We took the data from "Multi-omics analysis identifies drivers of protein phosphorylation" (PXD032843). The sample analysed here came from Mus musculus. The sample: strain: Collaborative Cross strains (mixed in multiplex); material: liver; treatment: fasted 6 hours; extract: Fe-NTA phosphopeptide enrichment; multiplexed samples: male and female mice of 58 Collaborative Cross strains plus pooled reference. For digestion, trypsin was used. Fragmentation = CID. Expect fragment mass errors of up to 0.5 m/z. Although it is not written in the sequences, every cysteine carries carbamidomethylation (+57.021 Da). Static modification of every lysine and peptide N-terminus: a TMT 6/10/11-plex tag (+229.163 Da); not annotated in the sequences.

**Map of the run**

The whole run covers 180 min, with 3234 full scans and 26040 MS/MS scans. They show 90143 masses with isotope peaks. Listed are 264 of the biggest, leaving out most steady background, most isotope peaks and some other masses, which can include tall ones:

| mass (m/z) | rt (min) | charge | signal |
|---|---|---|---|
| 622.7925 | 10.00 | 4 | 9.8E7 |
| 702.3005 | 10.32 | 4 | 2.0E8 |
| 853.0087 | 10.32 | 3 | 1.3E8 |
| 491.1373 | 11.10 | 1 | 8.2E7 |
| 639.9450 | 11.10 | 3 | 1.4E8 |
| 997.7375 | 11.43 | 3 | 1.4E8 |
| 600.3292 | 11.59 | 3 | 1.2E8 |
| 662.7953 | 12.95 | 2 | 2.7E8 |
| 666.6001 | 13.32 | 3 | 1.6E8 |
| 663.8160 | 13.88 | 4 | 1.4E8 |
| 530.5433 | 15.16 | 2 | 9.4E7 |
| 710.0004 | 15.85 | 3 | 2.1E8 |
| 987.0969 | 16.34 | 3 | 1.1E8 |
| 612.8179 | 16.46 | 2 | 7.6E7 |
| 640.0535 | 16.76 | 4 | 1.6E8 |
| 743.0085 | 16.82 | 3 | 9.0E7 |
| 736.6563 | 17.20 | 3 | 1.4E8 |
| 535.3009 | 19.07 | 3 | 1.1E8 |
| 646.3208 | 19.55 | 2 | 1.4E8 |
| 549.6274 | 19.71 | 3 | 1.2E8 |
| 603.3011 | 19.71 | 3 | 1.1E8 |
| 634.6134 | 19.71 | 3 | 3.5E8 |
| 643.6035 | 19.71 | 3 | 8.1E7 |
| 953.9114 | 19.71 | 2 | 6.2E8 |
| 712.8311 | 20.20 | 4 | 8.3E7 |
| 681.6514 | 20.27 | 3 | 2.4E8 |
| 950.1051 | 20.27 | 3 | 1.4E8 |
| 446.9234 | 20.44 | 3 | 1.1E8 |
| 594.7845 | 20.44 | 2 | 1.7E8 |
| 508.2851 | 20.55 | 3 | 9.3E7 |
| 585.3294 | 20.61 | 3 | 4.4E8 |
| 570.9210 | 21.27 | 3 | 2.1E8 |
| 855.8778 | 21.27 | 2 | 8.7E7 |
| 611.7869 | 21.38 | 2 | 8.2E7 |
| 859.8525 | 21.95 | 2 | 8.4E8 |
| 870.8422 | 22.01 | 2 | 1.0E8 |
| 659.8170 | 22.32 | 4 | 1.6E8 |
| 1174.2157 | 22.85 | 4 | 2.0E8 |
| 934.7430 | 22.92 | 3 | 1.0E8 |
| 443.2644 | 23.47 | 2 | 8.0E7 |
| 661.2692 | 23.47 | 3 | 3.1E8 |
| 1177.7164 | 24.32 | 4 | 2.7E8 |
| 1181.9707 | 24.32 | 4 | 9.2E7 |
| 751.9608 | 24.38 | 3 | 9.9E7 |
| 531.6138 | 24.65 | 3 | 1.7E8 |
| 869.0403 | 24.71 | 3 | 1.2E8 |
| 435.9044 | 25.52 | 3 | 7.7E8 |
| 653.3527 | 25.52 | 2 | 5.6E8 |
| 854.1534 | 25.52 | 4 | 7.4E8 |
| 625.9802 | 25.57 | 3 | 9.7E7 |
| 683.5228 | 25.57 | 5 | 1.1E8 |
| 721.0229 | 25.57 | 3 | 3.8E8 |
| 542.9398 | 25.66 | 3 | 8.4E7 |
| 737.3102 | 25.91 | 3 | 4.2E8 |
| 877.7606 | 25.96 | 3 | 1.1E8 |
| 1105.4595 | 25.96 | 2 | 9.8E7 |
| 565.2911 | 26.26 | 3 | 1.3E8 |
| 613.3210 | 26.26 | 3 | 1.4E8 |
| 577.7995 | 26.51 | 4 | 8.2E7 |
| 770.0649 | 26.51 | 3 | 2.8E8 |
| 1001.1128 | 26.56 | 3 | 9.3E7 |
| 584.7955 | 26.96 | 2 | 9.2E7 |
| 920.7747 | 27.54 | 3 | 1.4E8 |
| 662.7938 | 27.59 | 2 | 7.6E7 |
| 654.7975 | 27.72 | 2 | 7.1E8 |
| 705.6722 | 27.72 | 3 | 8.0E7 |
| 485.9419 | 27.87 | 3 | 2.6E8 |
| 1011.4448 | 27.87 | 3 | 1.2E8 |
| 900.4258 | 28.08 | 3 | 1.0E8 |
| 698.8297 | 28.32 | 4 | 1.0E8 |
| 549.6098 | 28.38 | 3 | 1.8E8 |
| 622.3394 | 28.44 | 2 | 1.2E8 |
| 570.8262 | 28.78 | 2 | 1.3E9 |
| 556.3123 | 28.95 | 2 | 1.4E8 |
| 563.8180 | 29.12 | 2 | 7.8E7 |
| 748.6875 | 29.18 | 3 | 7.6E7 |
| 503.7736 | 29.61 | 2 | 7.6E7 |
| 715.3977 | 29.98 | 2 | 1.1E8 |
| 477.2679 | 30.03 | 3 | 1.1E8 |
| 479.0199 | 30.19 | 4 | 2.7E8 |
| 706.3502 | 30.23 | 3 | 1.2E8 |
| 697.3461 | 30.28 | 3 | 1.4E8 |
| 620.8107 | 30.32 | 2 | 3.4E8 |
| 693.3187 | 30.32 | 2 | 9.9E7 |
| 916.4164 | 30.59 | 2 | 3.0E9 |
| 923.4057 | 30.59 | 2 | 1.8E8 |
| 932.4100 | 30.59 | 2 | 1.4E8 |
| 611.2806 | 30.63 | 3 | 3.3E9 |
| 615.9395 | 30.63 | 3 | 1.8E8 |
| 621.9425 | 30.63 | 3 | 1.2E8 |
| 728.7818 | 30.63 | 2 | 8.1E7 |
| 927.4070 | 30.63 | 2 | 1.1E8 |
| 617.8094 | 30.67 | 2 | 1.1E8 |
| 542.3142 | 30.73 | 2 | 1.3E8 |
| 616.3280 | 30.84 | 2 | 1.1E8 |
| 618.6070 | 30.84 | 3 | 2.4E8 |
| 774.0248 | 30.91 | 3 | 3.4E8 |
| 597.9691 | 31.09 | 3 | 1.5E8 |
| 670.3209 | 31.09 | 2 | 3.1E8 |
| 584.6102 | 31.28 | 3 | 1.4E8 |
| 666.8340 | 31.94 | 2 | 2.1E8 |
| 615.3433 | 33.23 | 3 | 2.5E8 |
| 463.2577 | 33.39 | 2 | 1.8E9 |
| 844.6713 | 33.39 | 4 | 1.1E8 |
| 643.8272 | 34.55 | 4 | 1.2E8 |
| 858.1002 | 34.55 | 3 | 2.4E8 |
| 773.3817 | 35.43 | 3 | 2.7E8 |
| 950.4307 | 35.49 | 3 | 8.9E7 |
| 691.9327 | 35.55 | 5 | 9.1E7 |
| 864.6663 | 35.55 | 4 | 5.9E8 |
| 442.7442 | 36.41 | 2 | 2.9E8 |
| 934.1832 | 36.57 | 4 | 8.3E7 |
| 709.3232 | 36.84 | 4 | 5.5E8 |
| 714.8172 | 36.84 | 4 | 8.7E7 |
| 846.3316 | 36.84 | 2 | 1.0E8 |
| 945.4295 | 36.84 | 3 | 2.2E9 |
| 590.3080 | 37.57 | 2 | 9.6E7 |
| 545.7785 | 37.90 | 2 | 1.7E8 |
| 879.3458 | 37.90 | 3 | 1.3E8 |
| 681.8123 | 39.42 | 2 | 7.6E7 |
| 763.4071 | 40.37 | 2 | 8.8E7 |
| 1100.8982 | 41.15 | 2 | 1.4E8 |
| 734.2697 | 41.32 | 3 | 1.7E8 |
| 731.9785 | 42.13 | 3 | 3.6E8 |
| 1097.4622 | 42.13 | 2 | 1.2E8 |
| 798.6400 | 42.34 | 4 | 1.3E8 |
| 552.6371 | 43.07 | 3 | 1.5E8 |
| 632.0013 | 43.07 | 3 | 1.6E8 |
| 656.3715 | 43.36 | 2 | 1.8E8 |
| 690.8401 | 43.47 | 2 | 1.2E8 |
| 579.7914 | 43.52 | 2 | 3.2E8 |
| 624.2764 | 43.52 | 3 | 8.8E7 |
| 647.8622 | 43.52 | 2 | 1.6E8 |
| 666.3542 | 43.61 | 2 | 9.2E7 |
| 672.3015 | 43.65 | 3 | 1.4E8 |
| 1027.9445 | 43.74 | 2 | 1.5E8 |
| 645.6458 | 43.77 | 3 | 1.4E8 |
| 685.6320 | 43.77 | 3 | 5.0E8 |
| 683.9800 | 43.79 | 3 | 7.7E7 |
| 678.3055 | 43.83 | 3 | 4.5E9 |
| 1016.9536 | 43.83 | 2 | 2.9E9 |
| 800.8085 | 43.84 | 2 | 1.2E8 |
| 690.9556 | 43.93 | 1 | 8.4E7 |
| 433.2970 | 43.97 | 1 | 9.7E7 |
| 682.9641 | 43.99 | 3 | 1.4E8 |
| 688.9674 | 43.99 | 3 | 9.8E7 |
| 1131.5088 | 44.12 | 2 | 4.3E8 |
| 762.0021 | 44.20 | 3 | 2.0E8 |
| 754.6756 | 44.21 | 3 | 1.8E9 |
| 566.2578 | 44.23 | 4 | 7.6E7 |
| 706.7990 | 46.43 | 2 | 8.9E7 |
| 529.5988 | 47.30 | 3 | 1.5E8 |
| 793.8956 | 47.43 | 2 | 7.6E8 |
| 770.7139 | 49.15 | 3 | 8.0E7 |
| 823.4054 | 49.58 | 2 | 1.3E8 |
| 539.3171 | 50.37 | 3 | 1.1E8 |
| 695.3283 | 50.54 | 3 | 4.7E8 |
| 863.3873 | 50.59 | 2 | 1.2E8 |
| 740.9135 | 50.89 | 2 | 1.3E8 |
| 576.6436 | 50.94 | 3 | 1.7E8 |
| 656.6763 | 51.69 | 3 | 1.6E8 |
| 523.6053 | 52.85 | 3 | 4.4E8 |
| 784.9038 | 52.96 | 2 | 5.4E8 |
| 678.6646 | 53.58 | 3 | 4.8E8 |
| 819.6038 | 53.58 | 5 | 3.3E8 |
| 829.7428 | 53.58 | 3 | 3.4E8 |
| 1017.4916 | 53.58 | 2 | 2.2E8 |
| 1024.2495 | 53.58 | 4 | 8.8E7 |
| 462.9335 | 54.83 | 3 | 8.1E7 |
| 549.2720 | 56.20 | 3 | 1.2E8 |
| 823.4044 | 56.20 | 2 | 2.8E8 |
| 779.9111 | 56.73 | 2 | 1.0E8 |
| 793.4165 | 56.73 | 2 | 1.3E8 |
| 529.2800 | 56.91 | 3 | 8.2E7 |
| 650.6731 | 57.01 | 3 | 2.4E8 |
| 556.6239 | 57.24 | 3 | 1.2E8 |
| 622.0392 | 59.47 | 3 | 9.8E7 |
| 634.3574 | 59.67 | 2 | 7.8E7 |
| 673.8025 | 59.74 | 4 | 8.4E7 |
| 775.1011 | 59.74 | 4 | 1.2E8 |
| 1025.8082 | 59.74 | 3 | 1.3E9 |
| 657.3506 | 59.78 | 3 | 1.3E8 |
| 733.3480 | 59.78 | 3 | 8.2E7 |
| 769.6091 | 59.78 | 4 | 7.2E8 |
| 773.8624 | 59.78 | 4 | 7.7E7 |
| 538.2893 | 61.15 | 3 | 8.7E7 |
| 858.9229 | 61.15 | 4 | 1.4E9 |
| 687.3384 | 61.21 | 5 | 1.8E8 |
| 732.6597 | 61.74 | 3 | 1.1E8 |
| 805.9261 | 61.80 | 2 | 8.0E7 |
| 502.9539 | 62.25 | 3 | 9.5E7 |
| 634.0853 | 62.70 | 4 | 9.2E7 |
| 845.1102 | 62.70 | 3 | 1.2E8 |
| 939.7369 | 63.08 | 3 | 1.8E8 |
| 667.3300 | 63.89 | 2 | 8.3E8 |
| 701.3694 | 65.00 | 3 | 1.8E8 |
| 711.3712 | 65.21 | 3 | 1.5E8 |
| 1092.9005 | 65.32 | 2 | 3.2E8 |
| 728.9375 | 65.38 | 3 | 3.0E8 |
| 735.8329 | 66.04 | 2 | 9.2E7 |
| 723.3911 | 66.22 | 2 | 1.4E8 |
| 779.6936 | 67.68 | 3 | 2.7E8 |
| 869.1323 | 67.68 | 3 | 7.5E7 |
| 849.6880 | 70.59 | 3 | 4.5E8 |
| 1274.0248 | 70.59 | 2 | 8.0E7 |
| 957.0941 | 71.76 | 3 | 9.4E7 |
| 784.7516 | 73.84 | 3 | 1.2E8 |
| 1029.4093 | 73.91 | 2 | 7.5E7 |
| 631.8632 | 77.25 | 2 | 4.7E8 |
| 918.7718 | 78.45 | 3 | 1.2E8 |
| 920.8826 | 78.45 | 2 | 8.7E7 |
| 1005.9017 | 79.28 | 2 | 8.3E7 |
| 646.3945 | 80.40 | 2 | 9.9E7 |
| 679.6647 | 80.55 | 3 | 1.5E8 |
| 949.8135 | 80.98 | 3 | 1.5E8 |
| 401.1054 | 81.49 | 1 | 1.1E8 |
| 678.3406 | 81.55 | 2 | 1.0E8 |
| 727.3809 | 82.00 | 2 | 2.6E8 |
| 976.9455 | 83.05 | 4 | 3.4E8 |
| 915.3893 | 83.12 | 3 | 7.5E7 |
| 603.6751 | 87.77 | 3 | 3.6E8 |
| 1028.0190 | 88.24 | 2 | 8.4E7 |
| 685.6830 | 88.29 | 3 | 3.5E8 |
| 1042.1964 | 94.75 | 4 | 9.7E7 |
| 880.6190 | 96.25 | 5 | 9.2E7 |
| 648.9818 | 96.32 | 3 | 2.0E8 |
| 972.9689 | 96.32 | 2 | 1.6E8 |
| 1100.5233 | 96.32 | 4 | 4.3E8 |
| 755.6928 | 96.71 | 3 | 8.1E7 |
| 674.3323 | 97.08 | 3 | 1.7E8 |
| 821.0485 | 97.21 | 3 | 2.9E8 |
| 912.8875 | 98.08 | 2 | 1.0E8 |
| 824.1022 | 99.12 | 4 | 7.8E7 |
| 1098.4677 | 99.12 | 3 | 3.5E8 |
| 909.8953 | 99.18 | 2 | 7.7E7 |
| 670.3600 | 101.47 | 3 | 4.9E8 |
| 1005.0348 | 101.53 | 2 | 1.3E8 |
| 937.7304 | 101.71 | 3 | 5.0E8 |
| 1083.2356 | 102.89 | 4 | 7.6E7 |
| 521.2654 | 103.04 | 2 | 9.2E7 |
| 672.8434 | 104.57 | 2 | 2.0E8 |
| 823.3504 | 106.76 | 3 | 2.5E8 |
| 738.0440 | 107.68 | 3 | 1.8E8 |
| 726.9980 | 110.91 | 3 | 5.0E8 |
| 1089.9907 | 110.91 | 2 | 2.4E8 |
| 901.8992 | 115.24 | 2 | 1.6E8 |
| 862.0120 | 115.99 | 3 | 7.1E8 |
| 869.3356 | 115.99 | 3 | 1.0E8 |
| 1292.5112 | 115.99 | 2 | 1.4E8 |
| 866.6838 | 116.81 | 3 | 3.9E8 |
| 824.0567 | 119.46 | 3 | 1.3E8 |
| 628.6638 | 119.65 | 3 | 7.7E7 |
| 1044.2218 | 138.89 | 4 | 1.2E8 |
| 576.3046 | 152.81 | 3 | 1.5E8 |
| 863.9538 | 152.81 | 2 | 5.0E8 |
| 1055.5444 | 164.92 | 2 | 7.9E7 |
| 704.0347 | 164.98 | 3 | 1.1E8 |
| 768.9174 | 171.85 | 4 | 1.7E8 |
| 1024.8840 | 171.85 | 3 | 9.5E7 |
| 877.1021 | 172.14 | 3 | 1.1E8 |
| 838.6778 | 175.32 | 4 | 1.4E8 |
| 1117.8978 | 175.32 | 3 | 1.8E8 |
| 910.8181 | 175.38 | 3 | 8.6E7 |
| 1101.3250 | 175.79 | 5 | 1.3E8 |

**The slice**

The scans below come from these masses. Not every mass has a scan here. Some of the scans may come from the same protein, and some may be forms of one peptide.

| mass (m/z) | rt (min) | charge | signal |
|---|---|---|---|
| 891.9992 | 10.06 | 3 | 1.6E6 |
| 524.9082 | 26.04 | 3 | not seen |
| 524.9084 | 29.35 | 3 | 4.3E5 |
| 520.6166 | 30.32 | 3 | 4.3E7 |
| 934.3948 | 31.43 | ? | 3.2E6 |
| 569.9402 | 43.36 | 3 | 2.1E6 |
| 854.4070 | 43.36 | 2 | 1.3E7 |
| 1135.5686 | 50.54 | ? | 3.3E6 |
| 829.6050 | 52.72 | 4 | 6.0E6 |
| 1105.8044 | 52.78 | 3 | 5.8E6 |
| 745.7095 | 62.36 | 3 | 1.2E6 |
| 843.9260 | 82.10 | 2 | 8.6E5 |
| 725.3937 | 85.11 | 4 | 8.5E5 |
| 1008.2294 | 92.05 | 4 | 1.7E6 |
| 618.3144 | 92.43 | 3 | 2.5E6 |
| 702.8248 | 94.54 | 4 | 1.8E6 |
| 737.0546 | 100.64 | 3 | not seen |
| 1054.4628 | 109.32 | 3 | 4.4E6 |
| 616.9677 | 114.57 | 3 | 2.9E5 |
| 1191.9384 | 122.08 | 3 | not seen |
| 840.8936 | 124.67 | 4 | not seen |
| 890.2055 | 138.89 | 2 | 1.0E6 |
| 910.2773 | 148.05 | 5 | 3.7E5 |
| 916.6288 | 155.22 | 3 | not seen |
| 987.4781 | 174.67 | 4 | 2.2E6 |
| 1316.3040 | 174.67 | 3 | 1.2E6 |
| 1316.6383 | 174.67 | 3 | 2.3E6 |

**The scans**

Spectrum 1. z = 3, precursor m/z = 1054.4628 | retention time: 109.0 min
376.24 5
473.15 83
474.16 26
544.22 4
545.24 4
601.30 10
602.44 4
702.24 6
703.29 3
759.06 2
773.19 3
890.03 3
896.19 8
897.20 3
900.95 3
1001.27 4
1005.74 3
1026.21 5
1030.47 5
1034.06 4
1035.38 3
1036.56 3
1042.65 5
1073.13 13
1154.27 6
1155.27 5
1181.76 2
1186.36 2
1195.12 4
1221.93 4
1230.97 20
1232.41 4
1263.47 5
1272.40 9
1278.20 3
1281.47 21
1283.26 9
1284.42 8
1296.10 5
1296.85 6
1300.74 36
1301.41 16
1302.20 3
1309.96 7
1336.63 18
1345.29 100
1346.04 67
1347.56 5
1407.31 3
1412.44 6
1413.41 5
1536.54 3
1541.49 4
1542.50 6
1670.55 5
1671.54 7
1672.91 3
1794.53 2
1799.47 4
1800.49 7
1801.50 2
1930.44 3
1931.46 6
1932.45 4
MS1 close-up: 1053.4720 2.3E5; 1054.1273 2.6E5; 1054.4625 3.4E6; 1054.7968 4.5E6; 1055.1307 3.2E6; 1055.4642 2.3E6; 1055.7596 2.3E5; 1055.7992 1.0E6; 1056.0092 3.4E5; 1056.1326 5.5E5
Fragment ions: 376.24 -> y1 +K; 473.15 -> y2 +P; 544.22 -> y3 +A; 601.30 -> y4 +G; 702.24 -> y5 +T; 773.19 -> y6 +A; 896.19 -> b6; 1154.27 -> b8 +EE; 1283.26 -> b9 +E; 1412.44 -> b10 +E; 1541.49 -> b11 +E; 1670.55 -> b12 +E; 1799.47 -> b13 +E; 1930.44 -> b14 +M; 1073.13 -> b16++ +DV; 1230.97 -> b19++ +DEA; 1281.47 -> b20++ +T; 1345.29 -> b22++ +GA; 1300.74 -> b21-H2O++; 1296.10 -> b22-H3PO4++; 1272.40 -> b20-H2O++ or b20-NH3++; 474.16 -> y2 isotope; 602.44 -> y4 isotope; 703.29 -> y5 isotope; 897.20 -> b6 isotope; 1155.27 -> b8 isotope; 1284.42 -> b9 isotope; 1413.41 -> b10 isotope
Plausible peptides:
  GDLS[Phospho]DVEEEEEEEMDVDEATGAPK: 99%
Source protein: Paired amphipathic helix protein Sin3a (Sin3a, Q60520)

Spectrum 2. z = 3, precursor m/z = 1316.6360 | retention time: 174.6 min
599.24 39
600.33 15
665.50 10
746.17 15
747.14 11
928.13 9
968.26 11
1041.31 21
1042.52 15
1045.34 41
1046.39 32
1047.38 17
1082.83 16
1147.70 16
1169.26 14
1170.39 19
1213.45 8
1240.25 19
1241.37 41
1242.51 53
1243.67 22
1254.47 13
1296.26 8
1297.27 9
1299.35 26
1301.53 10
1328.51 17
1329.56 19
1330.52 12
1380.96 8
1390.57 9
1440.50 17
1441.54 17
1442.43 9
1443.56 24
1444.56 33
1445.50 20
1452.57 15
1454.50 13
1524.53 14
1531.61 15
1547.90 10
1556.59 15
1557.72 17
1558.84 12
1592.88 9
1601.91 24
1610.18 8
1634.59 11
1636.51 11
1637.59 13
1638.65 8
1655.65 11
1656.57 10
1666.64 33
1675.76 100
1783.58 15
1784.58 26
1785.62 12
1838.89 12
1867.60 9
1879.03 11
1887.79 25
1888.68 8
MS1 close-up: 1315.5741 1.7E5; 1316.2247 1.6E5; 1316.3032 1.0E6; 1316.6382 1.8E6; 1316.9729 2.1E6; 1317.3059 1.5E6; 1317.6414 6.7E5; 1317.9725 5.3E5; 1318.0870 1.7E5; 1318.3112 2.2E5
Fragment ions: 599.24 -> y5; 746.17 -> y6 +F; 1045.34 -> y9 +GNQ; 1241.37 -> y11 +PV; 1328.51 -> y12 +S; 1443.56 -> y13 +D; 968.26 -> y18++; 1082.83 -> y20++ +TQ; 1254.47 -> y23++ +TLE; 928.13 -> b6; 1041.31 -> b7 +L; 1169.26 -> b9 +GA; 1240.25 -> b10 +A; 1440.50 -> b12 +AE; 1783.58 -> b15 +TLE; 1444.56 -> y28-H2O++; 1213.45 -> b11-H3PO4; 1636.51 -> b14-H2O; 1556.59 -> y14 or b14-H3PO4; 600.33 -> y5 isotope; 1046.39 -> y9 isotope; 1441.54 -> b12 isotope
Plausible peptides:
  ADSS[Phospho]EELGAAAETLETQSGSFLDSPVGNQFPTLIR with an M+1 precursor: 35%
  ADS[Phospho]SEELGAAAETLETQSGSFLDSPVGNQFPTLIR with an M+1 precursor: 30%
  ADS[Phospho]SEELGAAAETLETQSGSFLDSPVGN[Deamidated]QFPTLIR: 10%
  ADS[Phospho]SEELGAAAETLETQSGSFLDSPVGNQ[Deamidated]FPTLIR: 5%
Source protein: Protein 4.1 (Epb41, A0A068WAQ5)

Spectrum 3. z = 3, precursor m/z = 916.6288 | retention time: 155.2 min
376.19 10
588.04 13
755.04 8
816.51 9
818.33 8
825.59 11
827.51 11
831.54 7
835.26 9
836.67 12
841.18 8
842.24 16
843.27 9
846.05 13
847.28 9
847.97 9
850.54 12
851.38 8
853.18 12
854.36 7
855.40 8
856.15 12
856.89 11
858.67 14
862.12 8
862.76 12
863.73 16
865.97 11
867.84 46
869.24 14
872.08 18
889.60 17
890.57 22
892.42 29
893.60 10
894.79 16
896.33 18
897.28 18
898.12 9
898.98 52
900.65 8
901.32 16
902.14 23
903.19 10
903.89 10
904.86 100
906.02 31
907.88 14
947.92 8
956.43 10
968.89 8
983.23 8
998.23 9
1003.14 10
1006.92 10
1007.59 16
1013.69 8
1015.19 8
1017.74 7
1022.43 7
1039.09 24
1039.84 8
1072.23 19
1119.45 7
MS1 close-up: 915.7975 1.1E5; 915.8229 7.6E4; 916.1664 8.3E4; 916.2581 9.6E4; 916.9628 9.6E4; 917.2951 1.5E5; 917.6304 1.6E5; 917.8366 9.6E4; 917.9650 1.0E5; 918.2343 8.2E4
Fragment ions: no assignments
Plausible peptides: unassigned

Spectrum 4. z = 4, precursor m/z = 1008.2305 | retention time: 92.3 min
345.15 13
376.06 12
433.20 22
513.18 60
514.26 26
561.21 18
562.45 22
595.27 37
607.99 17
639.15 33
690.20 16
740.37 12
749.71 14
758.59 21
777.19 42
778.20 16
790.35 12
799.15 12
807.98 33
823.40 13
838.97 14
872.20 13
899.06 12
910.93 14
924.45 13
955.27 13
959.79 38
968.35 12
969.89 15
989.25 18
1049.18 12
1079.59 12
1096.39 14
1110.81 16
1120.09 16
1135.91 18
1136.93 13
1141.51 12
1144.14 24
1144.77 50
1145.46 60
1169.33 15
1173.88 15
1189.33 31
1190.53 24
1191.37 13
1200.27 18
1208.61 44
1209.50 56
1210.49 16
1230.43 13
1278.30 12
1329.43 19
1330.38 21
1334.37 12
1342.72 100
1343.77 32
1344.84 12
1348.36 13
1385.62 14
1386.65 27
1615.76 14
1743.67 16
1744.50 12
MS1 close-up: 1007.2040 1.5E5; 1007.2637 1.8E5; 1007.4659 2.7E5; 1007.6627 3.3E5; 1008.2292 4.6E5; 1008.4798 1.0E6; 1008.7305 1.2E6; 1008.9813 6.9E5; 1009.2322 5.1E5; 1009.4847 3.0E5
Fragment ions: 376.06 -> y1 +K; 433.20 -> y2 +G; 561.21 -> y3 +Q; 690.20 -> y4 +E; 777.19 -> y5 +S; 1189.33 -> y9; 595.27 -> y9++; 639.15 -> y10++ +S; 838.97 -> y14++; 1096.39 -> y19++; 1144.77 -> y20++ +P; 1208.61 -> y21++ +Q; 345.15 -> b1 +D; 513.18 -> b3 +PA; 1079.59 -> b9; 807.98 -> b14++; 1329.43 -> b11-H2O; 514.26 -> b3 isotope; 778.20 -> y5 isotope; 1190.53 -> y9 isotope
Plausible peptides:
  DPAPPSPTSTS[Phospho]PAVQPGEEAQGDDLSPDSLSEQGK: 45%
  DPAPPS[Phospho]PTSTSPAVQPGEEAQGDDLSPDSLSEQGK: 35%
The peaks do not settle the modification site.
Source protein: MICAL-like protein 1 (Micall1, Q8BGT6), if the peptide is right

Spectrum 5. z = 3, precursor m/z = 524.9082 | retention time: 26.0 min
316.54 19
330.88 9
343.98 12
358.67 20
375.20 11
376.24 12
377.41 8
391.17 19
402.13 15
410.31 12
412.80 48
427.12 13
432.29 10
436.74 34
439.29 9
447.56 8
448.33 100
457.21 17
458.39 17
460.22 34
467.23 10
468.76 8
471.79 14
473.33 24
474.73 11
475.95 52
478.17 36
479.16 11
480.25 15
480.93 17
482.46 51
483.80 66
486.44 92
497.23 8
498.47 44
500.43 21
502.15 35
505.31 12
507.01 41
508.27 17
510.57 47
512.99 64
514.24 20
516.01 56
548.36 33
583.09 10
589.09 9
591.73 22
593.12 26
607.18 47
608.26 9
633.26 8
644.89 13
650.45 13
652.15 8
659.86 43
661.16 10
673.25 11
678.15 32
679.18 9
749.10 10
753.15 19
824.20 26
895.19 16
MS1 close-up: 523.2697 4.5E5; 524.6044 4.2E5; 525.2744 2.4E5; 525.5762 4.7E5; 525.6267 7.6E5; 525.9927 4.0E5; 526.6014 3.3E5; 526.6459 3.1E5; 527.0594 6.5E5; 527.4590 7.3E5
Fragment ions: 391.17 -> y3 +TDR; 478.17 -> y4 +S; 607.18 -> y5 +E; 678.15 -> y6 +A; 375.20 -> y7++ +A; 753.15 -> b5; 824.20 -> b6 +A; 412.80 -> b6++; 895.19 -> b7 +A; 448.33 -> b7++; 483.80 -> b8++ +A; 548.36 -> b9++ +E; 591.73 -> b10++ +S; 474.73 -> y10++ or b8-H2O++; 589.09 -> y12++ or y5-H2O; 479.16 -> y4 isotope; 608.26 -> y5 isotope; 679.18 -> y6 isotope
Plausible peptides:
  S[Phospho]LDGAAAAESTDR: 99%
Source protein: Protein 4.1 (Epb41, A0A068WAQ5)

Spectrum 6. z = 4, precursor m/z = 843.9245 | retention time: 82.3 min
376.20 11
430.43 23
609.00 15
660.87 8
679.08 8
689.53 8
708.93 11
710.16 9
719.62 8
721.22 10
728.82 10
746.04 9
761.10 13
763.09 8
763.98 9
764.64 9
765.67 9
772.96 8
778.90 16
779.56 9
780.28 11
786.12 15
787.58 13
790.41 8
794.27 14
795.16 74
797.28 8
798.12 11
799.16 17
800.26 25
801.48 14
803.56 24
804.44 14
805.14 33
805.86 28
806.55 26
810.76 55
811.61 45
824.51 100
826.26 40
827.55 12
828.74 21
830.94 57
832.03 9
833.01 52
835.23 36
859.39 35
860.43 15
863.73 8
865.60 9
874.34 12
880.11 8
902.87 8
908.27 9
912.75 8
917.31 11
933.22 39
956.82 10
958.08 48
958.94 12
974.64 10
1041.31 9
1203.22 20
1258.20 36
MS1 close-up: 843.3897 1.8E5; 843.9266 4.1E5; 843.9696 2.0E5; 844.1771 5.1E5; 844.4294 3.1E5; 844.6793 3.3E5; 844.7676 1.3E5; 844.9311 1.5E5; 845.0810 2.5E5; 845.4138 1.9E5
Fragment ions: 376.20 -> y1 +K; 859.39 -> y5; 430.43 -> y5++; 609.00 -> y6++ +K; 787.58 -> y9++ +NNE; 830.94 -> y10++ +S; 874.34 -> y11++ +S; 912.75 -> b6; 721.22 -> b11-H3PO4++; 761.10 -> b11-H2O++; 764.64 -> b12-H3PO4++; 860.43 -> y5 isotope
Plausible peptides:
  IINLDNES[Phospho]QTTSSSNNEKPEQEK: 20%
  IINLDNESQTTS[Phospho]SSNNEKPEQEK: 15%
  IINLDNESQTTSS[Phospho]SNNEKPEQEK: 15%
  IINLDNESQT[Phospho]TSSSNNEKPEQEK: 10%
The peaks do not settle the modification site.
Source protein: WD repeat-containing protein 48 (Wdr48, Q8BH57), if the peptide is right

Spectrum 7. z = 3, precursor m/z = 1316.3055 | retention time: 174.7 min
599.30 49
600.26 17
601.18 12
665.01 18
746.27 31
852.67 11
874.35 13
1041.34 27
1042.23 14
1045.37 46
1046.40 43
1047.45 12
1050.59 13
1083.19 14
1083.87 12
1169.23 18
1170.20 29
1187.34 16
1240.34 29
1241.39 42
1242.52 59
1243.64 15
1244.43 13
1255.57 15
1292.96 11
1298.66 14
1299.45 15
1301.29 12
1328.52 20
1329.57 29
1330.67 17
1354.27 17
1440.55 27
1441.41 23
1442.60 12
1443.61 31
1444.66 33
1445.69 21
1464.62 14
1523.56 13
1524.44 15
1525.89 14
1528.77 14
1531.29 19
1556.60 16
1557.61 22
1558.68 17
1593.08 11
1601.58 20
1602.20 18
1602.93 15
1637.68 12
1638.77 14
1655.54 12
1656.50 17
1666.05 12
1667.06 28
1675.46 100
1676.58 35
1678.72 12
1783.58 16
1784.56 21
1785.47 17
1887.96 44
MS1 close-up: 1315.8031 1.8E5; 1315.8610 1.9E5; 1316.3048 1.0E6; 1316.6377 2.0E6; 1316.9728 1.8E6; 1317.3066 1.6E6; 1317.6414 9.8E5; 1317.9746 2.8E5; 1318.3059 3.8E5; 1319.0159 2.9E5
Fragment ions: 599.30 -> y5; 746.27 -> y6 +F; 874.35 -> y7 +Q; 1045.37 -> y9 +GN; 1241.39 -> y11 +PV; 1328.52 -> y12 +S; 1443.61 -> y13 +D; 1354.27 -> y25++; 1169.23 -> b9; 1240.34 -> b10 +A; 1440.55 -> b12 +AE; 1783.58 -> b15 +TLE; 1050.59 -> b18++ +TQS; 1601.58 -> b29++; 1444.66 -> y28-H2O++; 1523.56 -> b13-H2O; 1041.34 -> b7 or b18-H2O++; 1556.60 -> y14 or b14-H3PO4; 600.26 -> y5 isotope; 1441.41 -> b12 isotope; 1784.56 -> b15 isotope
Plausible peptides:
  ADSS[Phospho]EELGAAAETLETQSGSFLDSPVGNQFPTLIR: 45%
  ADS[Phospho]SEELGAAAETLETQSGSFLDSPVGNQFPTLIR: 40%
The peaks do not settle the modification site.
Source protein: Protein 4.1 (Epb41, A0A068WAQ5)

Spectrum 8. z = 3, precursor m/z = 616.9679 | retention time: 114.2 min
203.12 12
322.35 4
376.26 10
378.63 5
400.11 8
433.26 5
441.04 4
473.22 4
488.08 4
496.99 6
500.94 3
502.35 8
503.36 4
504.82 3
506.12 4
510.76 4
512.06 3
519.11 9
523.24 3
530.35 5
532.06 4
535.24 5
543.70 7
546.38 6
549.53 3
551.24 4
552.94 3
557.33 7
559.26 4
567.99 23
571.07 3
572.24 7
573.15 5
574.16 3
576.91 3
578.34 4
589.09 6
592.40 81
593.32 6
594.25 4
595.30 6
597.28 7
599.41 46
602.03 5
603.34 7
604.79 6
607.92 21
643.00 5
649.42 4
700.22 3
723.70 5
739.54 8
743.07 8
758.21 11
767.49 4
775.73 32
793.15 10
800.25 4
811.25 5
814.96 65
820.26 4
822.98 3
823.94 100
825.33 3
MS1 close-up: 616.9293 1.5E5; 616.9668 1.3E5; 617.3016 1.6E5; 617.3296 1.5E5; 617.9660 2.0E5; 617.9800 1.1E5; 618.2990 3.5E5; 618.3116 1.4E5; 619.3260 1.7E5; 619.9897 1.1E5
Fragment ions: no assignments
Plausible peptides: unknown

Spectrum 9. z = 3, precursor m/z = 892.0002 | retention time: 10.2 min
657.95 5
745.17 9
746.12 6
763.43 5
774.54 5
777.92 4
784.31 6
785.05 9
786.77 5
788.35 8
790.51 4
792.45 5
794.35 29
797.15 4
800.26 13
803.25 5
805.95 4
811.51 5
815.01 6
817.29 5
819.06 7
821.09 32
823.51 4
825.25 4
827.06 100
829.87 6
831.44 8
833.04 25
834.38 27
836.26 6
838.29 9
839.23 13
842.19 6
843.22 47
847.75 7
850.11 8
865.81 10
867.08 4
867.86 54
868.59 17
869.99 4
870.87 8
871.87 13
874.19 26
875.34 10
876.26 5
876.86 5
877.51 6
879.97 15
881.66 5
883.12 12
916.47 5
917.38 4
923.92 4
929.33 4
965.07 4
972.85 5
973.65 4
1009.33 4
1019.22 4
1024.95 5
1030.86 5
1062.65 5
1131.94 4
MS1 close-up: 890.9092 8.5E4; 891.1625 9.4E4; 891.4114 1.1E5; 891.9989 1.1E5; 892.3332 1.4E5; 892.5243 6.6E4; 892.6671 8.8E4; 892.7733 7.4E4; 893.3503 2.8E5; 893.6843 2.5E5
Fragment ions: no assignments
Plausible peptides: no confident match

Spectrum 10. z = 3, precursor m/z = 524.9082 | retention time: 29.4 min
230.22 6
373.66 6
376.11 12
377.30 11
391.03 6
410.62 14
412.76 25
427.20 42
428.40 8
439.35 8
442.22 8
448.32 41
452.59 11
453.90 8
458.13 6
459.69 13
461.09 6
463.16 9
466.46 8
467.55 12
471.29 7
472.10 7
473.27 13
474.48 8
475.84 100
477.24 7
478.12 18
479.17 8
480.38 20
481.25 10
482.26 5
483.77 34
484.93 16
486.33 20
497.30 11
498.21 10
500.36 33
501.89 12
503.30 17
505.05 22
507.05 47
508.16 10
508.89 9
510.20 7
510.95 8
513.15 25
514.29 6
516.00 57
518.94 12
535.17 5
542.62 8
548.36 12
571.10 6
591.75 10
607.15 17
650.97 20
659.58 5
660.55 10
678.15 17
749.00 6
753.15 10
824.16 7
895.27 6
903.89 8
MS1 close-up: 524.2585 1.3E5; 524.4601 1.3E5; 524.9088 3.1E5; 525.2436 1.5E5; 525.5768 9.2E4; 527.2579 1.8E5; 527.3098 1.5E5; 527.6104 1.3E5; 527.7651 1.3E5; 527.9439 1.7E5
Same precursor as scan 5, but 3 min later. Shared peaks include scan 5's b7++, b8++, b9++, b10++, y3, y4, y5 and y6.
Fragment ions: 391.03 -> y3 +TDR; 478.12 -> y4 +S; 607.15 -> y5 +E; 678.15 -> y6 +A; 410.62 -> y8++ +AA; 510.20 -> b2 +S[Phospho]L; 753.15 -> b5 +DGA; 824.16 -> b6 +A; 412.76 -> b6++; 895.27 -> b7 +A; 448.32 -> b7++; 483.77 -> b8++ +A; 548.36 -> b9++ +E; 591.75 -> b10++ +S; 461.09 -> y4-NH3; 439.35 -> b7-H2O++; 542.62 -> b10-H3PO4++; 650.97 -> b12-H3PO4++; 518.94 -> parent-H2O+++
Plausible peptides:
  S[Phospho]LDGAAAAESTDR: 99%
Source protein: Protein 4.1 (Epb41, A0A068WAQ5)

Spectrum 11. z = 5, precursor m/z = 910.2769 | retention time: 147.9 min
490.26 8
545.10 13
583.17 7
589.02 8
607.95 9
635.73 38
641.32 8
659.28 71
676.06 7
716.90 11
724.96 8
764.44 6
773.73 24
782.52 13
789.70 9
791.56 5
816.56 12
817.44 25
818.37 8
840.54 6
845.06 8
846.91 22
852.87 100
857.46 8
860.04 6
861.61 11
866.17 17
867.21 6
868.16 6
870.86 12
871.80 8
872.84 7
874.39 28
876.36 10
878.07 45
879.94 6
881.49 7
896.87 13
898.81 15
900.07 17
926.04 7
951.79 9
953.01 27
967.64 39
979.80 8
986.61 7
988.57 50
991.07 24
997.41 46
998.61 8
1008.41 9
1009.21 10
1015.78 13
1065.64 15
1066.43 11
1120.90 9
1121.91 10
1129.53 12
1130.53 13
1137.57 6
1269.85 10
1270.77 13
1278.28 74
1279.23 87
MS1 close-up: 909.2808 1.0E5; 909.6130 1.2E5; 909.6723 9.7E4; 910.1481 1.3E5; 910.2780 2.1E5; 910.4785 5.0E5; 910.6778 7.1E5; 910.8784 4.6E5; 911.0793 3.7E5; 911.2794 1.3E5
Fragment ions: 490.26 -> y2 +NK; 724.96 -> y10++; 789.70 -> y11++ +E; 951.79 -> y14++ +QPV; 1065.64 -> y16++ +NN; 1129.53 -> y17++ +Q; 1278.28 -> y20++ +PSL; 852.87 -> y20+++; 876.36 -> y21+++ +A; 782.52 -> b12++; 997.41 -> b17++; 817.44 -> b6-H3PO4
Plausible peptides:
  S[Phospho]PPVQPHTPVTISLGTAPSLQNNQPVEFNHAINYVNK: 65%
  SPPVQPHT[Phospho]PVTISLGTAPSLQNNQPVEFNHAINYVNK: 15%
  SPPVQPHTPVTIS[Phospho]LGTAPSLQNNQPVEFNHAINYVNK: 5%
The peaks do not settle the modification site.
Source protein: Paired amphipathic helix protein Sin3a (Sin3a, Q60520)

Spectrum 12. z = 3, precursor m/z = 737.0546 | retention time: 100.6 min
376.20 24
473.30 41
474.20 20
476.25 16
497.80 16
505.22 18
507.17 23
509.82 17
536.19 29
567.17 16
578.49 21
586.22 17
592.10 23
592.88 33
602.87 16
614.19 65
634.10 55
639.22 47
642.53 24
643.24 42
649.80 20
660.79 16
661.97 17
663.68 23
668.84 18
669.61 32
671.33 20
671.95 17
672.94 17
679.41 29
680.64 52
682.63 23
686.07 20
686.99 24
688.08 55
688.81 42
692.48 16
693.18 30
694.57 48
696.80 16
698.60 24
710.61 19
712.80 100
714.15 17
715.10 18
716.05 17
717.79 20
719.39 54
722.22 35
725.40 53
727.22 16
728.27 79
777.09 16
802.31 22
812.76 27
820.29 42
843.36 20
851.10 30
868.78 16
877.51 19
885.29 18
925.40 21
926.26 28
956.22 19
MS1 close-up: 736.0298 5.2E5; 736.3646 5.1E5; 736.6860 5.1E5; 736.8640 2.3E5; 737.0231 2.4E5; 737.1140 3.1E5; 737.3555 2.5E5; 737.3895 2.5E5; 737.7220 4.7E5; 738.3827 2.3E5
Fragment ions: 376.20 -> y1 +K; 473.30 -> y2 +P; 727.22 -> y4 +SS[Phospho]; 925.40 -> y6 +PT; 680.64 -> y10++; 643.24 -> b9++; 868.78 -> b14-H3PO4++ or b13++
Plausible peptides:
  SLHPWYGITPTSS[Phospho]PK: 80%
  SLHPWYGITPTS[Phospho]SPK: 10%
The peaks do not settle the modification site.
Source protein: MICAL-like protein 1 (Micall1, Q8BGT6)

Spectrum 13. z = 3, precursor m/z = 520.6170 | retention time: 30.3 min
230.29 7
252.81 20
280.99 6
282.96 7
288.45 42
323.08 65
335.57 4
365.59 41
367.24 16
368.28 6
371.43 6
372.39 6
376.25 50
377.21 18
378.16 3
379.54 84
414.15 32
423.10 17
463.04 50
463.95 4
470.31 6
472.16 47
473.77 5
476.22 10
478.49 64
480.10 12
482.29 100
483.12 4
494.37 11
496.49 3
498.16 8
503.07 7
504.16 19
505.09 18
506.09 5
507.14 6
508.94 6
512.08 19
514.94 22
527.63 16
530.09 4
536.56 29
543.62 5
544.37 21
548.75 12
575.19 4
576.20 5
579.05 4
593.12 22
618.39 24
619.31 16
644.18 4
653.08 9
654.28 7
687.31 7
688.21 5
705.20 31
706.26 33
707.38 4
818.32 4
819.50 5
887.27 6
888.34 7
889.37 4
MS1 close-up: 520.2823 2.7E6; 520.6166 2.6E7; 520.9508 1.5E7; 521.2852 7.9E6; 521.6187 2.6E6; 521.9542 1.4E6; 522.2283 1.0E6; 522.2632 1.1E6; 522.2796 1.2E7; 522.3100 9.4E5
Fragment ions: 376.25 -> y1 +K; 618.39 -> y3 +EL; 367.24 -> b1 +H; 504.16 -> b2 +H; 252.81 -> b2++; 288.45 -> b3++ +A; 472.16 -> b6++ +S[Phospho]IS; 536.56 -> b7++ +E; 593.12 -> b8++ +L; 323.08 -> b4-H3PO4++; 379.54 -> b5-H3PO4++; 476.22 -> a2; 514.94 -> parent-H2O+++
Plausible peptides:
  HHAS[Phospho]ISELK: 98%
Source protein: Protein 4.1 (Epb41, A0A068WAQ5)

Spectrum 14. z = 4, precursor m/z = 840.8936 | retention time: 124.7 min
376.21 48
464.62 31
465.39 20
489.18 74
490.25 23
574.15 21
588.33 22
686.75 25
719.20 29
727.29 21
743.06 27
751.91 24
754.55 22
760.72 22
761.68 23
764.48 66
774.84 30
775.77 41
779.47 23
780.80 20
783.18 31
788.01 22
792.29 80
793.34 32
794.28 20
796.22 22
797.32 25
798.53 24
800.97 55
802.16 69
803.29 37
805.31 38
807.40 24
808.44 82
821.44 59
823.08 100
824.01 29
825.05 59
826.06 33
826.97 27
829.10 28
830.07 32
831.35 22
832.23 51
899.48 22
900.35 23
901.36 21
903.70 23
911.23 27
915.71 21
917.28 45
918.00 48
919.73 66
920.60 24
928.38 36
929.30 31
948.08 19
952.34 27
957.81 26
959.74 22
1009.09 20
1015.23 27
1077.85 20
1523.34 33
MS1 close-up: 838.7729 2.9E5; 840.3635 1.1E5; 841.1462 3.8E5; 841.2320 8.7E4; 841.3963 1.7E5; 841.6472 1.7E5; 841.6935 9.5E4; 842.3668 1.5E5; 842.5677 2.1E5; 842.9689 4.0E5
Fragment ions: 376.21 -> y1 +K; 489.18 -> y2 +I; 588.33 -> y3 +V; 831.35 -> y5 +DQ; 928.38 -> y6 +P; 464.62 -> y6++; 764.48 -> y11++; 919.73 -> y14++ +PIT; 917.28 -> b14++; 1015.23 -> b7-NH3; 761.68 -> b12-H3PO4++ or b11++; 490.25 -> y2 isotope
Plausible peptides:
  AS[Phospho]GDYDNDCTNPITPLCTQPDQVIK: 45%
  ASGDY[Phospho]DNDCTNPITPLCTQPDQVIK: 25%
  ASGDYDNDCTNPIT[Phospho]PLCTQPDQVIK: 10%
  ASGDYDNDCT[Phospho]NPITPLCTQPDQVIK: 5%
The peaks do not settle the modification site.
Source protein: WD repeat-containing protein 48 (Wdr48, Q8BH57)

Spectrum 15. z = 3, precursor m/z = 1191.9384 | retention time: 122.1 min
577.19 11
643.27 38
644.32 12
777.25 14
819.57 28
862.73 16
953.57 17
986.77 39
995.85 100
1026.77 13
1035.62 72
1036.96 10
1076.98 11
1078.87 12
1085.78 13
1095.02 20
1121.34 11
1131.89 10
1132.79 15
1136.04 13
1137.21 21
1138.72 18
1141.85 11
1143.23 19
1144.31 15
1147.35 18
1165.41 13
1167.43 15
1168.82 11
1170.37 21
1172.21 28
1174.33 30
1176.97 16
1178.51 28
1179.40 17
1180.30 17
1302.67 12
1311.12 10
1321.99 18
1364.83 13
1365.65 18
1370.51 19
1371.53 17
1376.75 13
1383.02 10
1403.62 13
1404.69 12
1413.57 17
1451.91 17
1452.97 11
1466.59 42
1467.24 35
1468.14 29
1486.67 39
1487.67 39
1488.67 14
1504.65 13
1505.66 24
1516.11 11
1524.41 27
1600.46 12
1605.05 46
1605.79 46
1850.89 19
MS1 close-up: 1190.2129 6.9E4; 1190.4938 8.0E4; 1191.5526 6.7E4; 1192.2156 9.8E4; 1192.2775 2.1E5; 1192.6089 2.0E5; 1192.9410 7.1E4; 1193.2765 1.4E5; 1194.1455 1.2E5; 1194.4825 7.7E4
Fragment ions: 577.19 -> y3 +NSK; 777.25 -> y5 +SI; 1178.51 -> y10; 819.57 -> y14++; 1035.62 -> y18++; 1466.59 -> y26++; 643.27 -> b4; 1302.67 -> b10; 1403.62 -> b11 +T; 1504.65 -> b12 +T; 1467.24 -> y27-H3PO4++; 1138.72 -> b9-NH3; 1486.67 -> b12-H2O; 1487.67 -> b12-NH3; 986.77 -> y18-H3PO4++ or y17++; 1516.11 -> y27++ or y28-H3PO4++; 644.32 -> b4 isotope; 1179.40 -> y10 isotope; 1404.69 -> b11 isotope; 1488.67 -> b12-NH3 isotope
Plausible peptides:
  QSVVPSQSLM[Oxidation]TTPPAS[Phospho]PQSFGSGSLSINSK: 80%
  QSVVPSQSLM[Oxidation]TTPPASPQS[Phospho]FGSGSLSINSK: 5%
The peaks do not settle the modification site.
Source protein: Protein 4.1 (Epb41, A0A068WAQ5)

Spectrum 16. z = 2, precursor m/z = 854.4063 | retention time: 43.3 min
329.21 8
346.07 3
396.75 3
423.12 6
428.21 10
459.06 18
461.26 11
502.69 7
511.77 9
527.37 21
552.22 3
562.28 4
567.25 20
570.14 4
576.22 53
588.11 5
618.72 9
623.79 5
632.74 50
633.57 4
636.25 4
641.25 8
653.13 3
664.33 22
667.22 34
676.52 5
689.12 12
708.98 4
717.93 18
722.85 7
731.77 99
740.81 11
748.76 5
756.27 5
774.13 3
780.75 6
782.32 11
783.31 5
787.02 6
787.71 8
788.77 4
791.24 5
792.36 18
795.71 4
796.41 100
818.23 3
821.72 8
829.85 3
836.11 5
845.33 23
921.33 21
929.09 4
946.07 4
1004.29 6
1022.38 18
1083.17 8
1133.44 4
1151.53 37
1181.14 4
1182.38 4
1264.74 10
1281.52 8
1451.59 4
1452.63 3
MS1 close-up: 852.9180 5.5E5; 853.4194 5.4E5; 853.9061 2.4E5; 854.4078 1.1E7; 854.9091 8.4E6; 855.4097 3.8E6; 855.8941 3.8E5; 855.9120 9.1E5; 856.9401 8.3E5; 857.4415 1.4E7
Fragment ions: 329.21 -> b1 +V; 428.21 -> b2 +V; 527.37 -> b3 +V; 664.33 -> b4 +H; 792.36 -> b5 +Q; 921.33 -> b6 +E; 461.26 -> b6++; 1022.38 -> b7 +T; 511.77 -> b7++; 1151.53 -> b8 +E; 576.22 -> b8++; 1264.74 -> b9 +I; 632.74 -> b9++; 346.07 -> y3-H3PO4; 459.06 -> y4-H3PO4; 588.11 -> y5-H3PO4; 689.12 -> y6-H3PO4; 818.23 -> y7-H3PO4; 1083.17 -> y9-H3PO4; 1281.52 -> y11-H3PO4; 1133.44 -> b8-H2O; 667.22 -> b10-H3PO4++; 731.77 -> b11-H3PO4++; 636.25 -> a4; 845.33 -> parent-H2O++
Plausible peptides:
  VVVHQETEIS[Phospho]EE: 99%
Source protein: Protein 4.1 (Epb41, A0A068WAQ5)

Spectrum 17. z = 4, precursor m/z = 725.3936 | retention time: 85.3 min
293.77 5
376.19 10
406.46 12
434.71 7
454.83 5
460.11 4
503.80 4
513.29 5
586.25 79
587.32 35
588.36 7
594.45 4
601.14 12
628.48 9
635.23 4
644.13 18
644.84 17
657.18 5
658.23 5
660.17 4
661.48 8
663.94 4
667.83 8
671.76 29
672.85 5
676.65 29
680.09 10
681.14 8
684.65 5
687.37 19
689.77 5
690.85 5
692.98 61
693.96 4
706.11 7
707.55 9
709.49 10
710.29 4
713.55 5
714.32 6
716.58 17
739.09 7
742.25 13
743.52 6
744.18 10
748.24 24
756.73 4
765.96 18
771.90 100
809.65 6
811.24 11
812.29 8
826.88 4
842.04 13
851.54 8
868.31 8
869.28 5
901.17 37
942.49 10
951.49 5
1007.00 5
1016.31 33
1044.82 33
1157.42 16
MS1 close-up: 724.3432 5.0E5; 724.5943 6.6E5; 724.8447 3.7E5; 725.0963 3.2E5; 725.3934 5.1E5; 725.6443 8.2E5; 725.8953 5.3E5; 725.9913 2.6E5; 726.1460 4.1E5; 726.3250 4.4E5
Fragment ions: 376.19 -> y1 +K; 586.25 -> y3 +PI; 293.77 -> y3++; 657.18 -> y4 +A; 714.32 -> y5 +G; 811.24 -> y6 +P; 406.46 -> y6++; 868.31 -> y7 +G; 434.71 -> y7++; 644.13 -> b10++; 680.09 -> b11++ +A; 744.18 -> b12++ +Q; 901.17 -> b15++ +SQV; 951.49 -> b16++ +T; 1016.31 -> b17++ +E; 1044.82 -> b18++ +G; 454.83 -> b7-H3PO4++; 942.49 -> b16-H2O++; 1157.42 -> b9-NH3 or b21++; 587.32 -> y3 isotope; 869.28 -> y7 isotope
Plausible peptides:
  SPRPTS[Phospho]APAIAQSQVTEGPGAPIK: 45%
  S[Phospho]PRPTSAPAIAQSQVTEGPGAPIK: 40%
  SPRPT[Phospho]SAPAIAQSQVTEGPGAPIK: 15%
The peaks do not settle the modification site.
Source protein: Protein 4.1 (Epb41, A0A068WAQ5)

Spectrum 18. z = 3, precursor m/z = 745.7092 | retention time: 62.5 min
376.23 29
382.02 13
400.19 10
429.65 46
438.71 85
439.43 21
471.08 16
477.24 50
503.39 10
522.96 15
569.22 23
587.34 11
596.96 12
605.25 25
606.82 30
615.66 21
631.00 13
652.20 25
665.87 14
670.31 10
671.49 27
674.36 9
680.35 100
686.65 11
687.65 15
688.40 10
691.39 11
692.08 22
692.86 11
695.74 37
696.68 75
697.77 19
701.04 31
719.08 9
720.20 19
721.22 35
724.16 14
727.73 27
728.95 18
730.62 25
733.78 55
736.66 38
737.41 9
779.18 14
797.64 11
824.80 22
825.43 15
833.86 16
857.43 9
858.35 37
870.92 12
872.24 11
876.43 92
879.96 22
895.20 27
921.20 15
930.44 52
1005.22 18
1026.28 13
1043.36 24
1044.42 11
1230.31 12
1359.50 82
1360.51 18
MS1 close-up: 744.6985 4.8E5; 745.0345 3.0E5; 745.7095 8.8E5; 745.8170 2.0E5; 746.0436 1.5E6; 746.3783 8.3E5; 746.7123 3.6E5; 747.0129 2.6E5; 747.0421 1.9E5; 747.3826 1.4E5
Fragment ions: 376.23 -> y1 +K; 477.24 -> y2 +T; 605.25 -> y3 +Q; 876.43 -> y6 +PSS; 438.71 -> y6++; 503.39 -> y7++ +E; 688.40 -> y10++ +PSW; 736.66 -> y11++ +P; 833.86 -> y13++ +PP; 569.22 -> b3 +GTT[Phospho]; 522.96 -> b8++; 615.66 -> b9++ +W; 1359.50 -> b10 +E; 680.35 -> b10++; 879.96 -> b14++; 930.44 -> b15++ +T; 674.36 -> y4-H2O; 606.82 -> b9-H2O++; 671.49 -> b10-H2O++; 870.92 -> b14-H2O++; 587.34 -> y3-H2O or y8-H2O++; 1360.51 -> b10 isotope
Plausible peptides:
  GTT[Phospho]PPPPSWEPSSQTK: 70%
  GT[Phospho]TPPPPSWEPSSQTK: 25%
The peaks do not settle the modification site.
Source protein: Serine/threonine-protein kinase LATS1 (Lats1, Q8BYR2)

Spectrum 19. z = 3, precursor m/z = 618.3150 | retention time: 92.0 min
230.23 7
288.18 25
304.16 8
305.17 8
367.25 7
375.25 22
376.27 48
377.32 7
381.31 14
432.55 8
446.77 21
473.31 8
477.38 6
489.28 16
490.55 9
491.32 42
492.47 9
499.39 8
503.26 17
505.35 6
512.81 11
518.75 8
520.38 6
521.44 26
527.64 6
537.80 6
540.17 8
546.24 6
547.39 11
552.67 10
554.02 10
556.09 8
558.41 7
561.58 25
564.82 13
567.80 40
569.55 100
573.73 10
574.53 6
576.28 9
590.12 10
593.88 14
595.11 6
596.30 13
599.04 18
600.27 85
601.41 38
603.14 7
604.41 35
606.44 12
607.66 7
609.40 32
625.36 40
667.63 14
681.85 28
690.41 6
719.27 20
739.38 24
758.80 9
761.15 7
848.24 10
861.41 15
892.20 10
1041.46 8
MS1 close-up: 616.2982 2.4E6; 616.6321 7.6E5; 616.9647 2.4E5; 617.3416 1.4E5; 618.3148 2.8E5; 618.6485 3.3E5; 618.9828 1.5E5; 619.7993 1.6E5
Fragment ions: 376.27 -> y1 +K; 491.32 -> y2 +D; 604.41 -> y3 +L; 719.27 -> y4 +D; 367.25 -> b1 +H; 381.31 -> b4++ +S[Phospho]NL; 446.77 -> b5++ +M; 503.26 -> b6++ +L; 567.80 -> b7++ +E; 625.36 -> b8++ +D; 681.85 -> b9++ +L; 739.38 -> b10++ +D; 473.31 -> y2-H2O; 537.80 -> y7-H2O++; 518.75 -> b7-H3PO4++; 576.28 -> b8-H3PO4++; 690.41 -> b10-H3PO4++; 377.32 -> y1 isotope; 492.47 -> y2 isotope
Plausible peptides:
  HS[Phospho]NLMLEDLDK: 99%
Source protein: Protein 4.1 (Epb41, A0A068WAQ5) (or a close relative)

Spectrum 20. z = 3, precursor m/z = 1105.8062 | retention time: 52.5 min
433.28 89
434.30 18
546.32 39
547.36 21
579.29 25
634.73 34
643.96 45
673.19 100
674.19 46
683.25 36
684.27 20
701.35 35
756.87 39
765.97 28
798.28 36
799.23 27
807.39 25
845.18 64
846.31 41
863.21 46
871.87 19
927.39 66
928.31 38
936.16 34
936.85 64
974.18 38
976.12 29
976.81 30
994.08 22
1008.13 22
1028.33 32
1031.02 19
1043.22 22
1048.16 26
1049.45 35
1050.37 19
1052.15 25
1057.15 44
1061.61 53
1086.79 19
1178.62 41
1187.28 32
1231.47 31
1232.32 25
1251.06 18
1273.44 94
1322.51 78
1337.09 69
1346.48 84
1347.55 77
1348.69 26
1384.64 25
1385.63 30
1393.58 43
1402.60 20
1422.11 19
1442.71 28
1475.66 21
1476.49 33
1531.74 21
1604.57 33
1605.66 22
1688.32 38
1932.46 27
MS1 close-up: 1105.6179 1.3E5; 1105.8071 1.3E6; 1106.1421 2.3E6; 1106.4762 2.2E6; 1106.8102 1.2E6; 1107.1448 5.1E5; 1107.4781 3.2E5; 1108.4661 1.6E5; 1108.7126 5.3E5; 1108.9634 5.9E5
Fragment ions: 433.28 -> y2 +GK; 546.32 -> y3 +L; 683.25 -> y4 +H; 798.28 -> y5 +D; 927.39 -> y6 +E; 1028.33 -> y7 +T; 579.29 -> y8++ +E; 701.35 -> y10++ +DE; 765.97 -> y11++ +E; 1043.22 -> y15++; 1322.51 -> y20++; 673.19 -> b5; 845.18 -> b7 +GD; 974.18 -> b8 +E; 1231.47 -> b10 +EQ; 1346.48 -> b11 +D; 1604.57 -> b13 +EE; 1385.63 -> b22++; 807.39 -> y12-H3PO4++; 871.87 -> y13-H3PO4++; 994.08 -> y15-H3PO4++; 1402.60 -> y23-H3PO4++; 1031.02 -> b17-H3PO4++; 976.81 -> y14-NH3++ or y14-H2O++; 434.30 -> y2 isotope; 674.19 -> b5 isotope; 684.27 -> y4 isotope; 846.31 -> b7 isotope; 928.31 -> y6 isotope; 1232.32 -> b10 isotope; 1347.55 -> b11 isotope; 1605.66 -> b13 isotope
Plausible peptides:
  LASGDGDEEQDEET[Phospho]EDEETEDHLGK: 98%
Source protein: Probable ATP-dependent RNA helicase DDX10 (Ddx10, Q80Y44)

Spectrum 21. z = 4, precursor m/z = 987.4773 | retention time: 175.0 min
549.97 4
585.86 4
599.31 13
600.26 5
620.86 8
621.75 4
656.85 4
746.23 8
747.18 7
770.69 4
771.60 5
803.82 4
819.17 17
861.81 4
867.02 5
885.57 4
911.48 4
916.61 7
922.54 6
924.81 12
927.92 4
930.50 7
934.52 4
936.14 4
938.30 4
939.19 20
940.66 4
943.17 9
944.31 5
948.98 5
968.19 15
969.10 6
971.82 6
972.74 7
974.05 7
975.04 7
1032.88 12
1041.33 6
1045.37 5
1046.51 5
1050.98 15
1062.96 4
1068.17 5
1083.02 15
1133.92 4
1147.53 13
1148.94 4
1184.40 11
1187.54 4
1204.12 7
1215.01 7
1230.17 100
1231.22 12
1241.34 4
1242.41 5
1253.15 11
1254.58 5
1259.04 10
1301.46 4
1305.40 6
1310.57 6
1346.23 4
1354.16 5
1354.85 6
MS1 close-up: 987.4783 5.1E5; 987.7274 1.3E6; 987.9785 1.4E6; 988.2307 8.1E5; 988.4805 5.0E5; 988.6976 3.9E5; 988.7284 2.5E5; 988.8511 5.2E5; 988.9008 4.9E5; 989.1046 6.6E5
Fragment ions: 599.31 -> y5; 746.23 -> y6 +F; 924.81 -> y17++; 968.19 -> y18++ +S; 1083.02 -> y20++ +TQ; 620.86 -> b10++; 1147.53 -> y21++ or b21-H3PO4++; 600.26 -> y5 isotope
Plausible peptides:
  ADSS[Phospho]EELGAAAETLETQSGSFLDSPVGNQFPTLIR: 25%
  ADSSEELGAAAETLETQSGSFLDS[Phospho]PVGNQFPTLIR: 25%
  ADS[Phospho]SEELGAAAETLETQSGSFLDSPVGNQFPTLIR: 25%
The peaks do not settle the modification site.
Source protein: Protein 4.1 (Epb41, A0A068WAQ5), if the peptide is right

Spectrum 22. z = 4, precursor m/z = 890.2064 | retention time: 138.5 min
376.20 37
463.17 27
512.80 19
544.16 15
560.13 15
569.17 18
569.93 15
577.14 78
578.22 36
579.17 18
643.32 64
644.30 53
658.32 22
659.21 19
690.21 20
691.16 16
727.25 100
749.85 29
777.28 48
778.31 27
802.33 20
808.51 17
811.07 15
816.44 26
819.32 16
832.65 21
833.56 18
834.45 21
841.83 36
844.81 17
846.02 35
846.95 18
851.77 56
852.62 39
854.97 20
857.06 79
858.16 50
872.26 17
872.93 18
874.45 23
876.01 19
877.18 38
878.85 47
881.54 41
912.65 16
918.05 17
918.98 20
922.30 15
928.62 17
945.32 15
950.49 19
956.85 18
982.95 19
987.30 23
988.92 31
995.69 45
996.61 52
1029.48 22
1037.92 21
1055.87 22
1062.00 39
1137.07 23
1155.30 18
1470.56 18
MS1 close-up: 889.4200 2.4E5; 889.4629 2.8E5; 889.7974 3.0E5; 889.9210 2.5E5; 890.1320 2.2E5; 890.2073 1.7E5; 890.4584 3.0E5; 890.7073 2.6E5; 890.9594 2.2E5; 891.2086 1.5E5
Fragment ions: 376.20 -> y1 +K; 463.17 -> y2 +S; 577.14 -> y3 +N; 690.21 -> y4 +I; 777.28 -> y5 +S; 819.32 -> y14++; 987.30 -> y17++ +PAS[Phospho]; 544.16 -> b3 +QSV; 643.32 -> b4 +V; 877.18 -> b15++; 578.22 -> y3 isotope; 778.31 -> y5 isotope
Plausible peptides:
  QSVVPSQSLMTTPPAS[Phospho]PQSFGSGSLSINSK: 35%
  QSVVPS[Phospho]QSLMTTPPASPQSFGSGSLSINSK: 15%
  QSVVPSQS[Phospho]LMTTPPASPQSFGSGSLSINSK: 10%
  QSVVPSQSLMTT[Phospho]PPASPQSFGSGSLSINSK: 10%
The peaks do not settle the modification site.
Source protein: Protein 4.1 (Epb41, A0A068WAQ5), if the peptide is right

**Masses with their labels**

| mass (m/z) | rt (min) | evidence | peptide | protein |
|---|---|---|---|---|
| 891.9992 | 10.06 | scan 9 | unknown | - |
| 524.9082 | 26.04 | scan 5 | S[Phospho]LDGAAAAESTDR | Epb41 |
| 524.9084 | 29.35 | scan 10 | S[Phospho]LDGAAAAESTDR | Epb41 |
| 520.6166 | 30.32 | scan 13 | HHAS[Phospho]ISELK | Epb41 |
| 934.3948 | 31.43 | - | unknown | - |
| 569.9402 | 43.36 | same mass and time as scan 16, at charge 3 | VVVHQETEIS[Phospho]EE | Epb41 |
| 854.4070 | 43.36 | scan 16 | VVVHQETEIS[Phospho]EE | Epb41 |
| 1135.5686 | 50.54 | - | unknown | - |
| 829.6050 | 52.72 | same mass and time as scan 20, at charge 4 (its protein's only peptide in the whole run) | LASGDGDEEQDEET[Phospho]EDEETEDHLGK | Ddx10 (rests on one peptide) |
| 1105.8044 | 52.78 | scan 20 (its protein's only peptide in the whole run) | LASGDGDEEQDEET[Phospho]EDEETEDHLGK | Ddx10 (rests on one peptide) |
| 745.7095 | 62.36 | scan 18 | GTT[Phospho]PPPPSWEPSSQTK (site uncertain) | Lats1 |
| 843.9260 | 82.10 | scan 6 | IINLDNES[Phospho]QTTSSSNNEKPEQEK (only a guess) | Wdr48, if the peptide is right |
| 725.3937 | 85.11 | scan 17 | SPRPTS[Phospho]APAIAQSQVTEGPGAPIK (site uncertain) | Epb41 |
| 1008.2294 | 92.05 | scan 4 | DPAPPSPTSTS[Phospho]PAVQPGEEAQGDDLSPDSLSEQGK (only a guess) | Micall1, if the peptide is right |
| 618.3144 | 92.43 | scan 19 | HS[Phospho]NLMLEDLDK | Epb41 (or a close relative) |
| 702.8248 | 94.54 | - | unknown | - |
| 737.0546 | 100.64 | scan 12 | SLHPWYGITPTSS[Phospho]PK (site uncertain) | Micall1 |
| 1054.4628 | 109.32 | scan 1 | GDLS[Phospho]DVEEEEEEEMDVDEATGAPK | Sin3a |
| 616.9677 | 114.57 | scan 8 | unknown | - |
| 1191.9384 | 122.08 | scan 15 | QSVVPSQSLM[Oxidation]TTPPAS[Phospho]PQSFGSGSLSINSK (site uncertain) | Epb41 |
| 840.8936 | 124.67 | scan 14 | AS[Phospho]GDYDNDCTNPITPLCTQPDQVIK (site uncertain) | Wdr48 |
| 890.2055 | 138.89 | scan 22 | QSVVPSQSLMTTPPAS[Phospho]PQSFGSGSLSINSK (only a guess) | Epb41, if the peptide is right |
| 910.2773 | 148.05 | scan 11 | S[Phospho]PPVQPHTPVTISLGTAPSLQNNQPVEFNHAINYVNK (site uncertain) | Sin3a |
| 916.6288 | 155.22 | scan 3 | unknown | - |
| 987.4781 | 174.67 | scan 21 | ADSS[Phospho]EELGAAAETLETQSGSFLDSPVGNQFPTLIR (only a guess) | Epb41, if the peptide is right |
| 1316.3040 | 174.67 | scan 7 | ADSS[Phospho]EELGAAAETLETQSGSFLDSPVGNQFPTLIR (site uncertain) | Epb41 |
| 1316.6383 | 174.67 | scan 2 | ADSS[Phospho]EELGAAAETLETQSGSFLDSPVGNQFPTLIR with an M+1 precursor (modification uncertain) | Epb41 |

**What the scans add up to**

- Scans 1 and 11: 2 peptides of Paired amphipathic helix protein Sin3a (Sin3a, Q60520). These scans cover residues 277-313 and 830-853 of its 1274 residues.
- Scans 2, 5, 7, 10, 13, 15, 16, 17 and 19: 7 peptides of Protein 4.1 (Epb41, A0A068WAQ5). These scans cover residues 333-369, 414-424, 432-440, 509-538, 592-626 and 754-765 of its 765 residues. 1 of the peptides could also come from a close relative. Scans 21 and 22 may belong here too.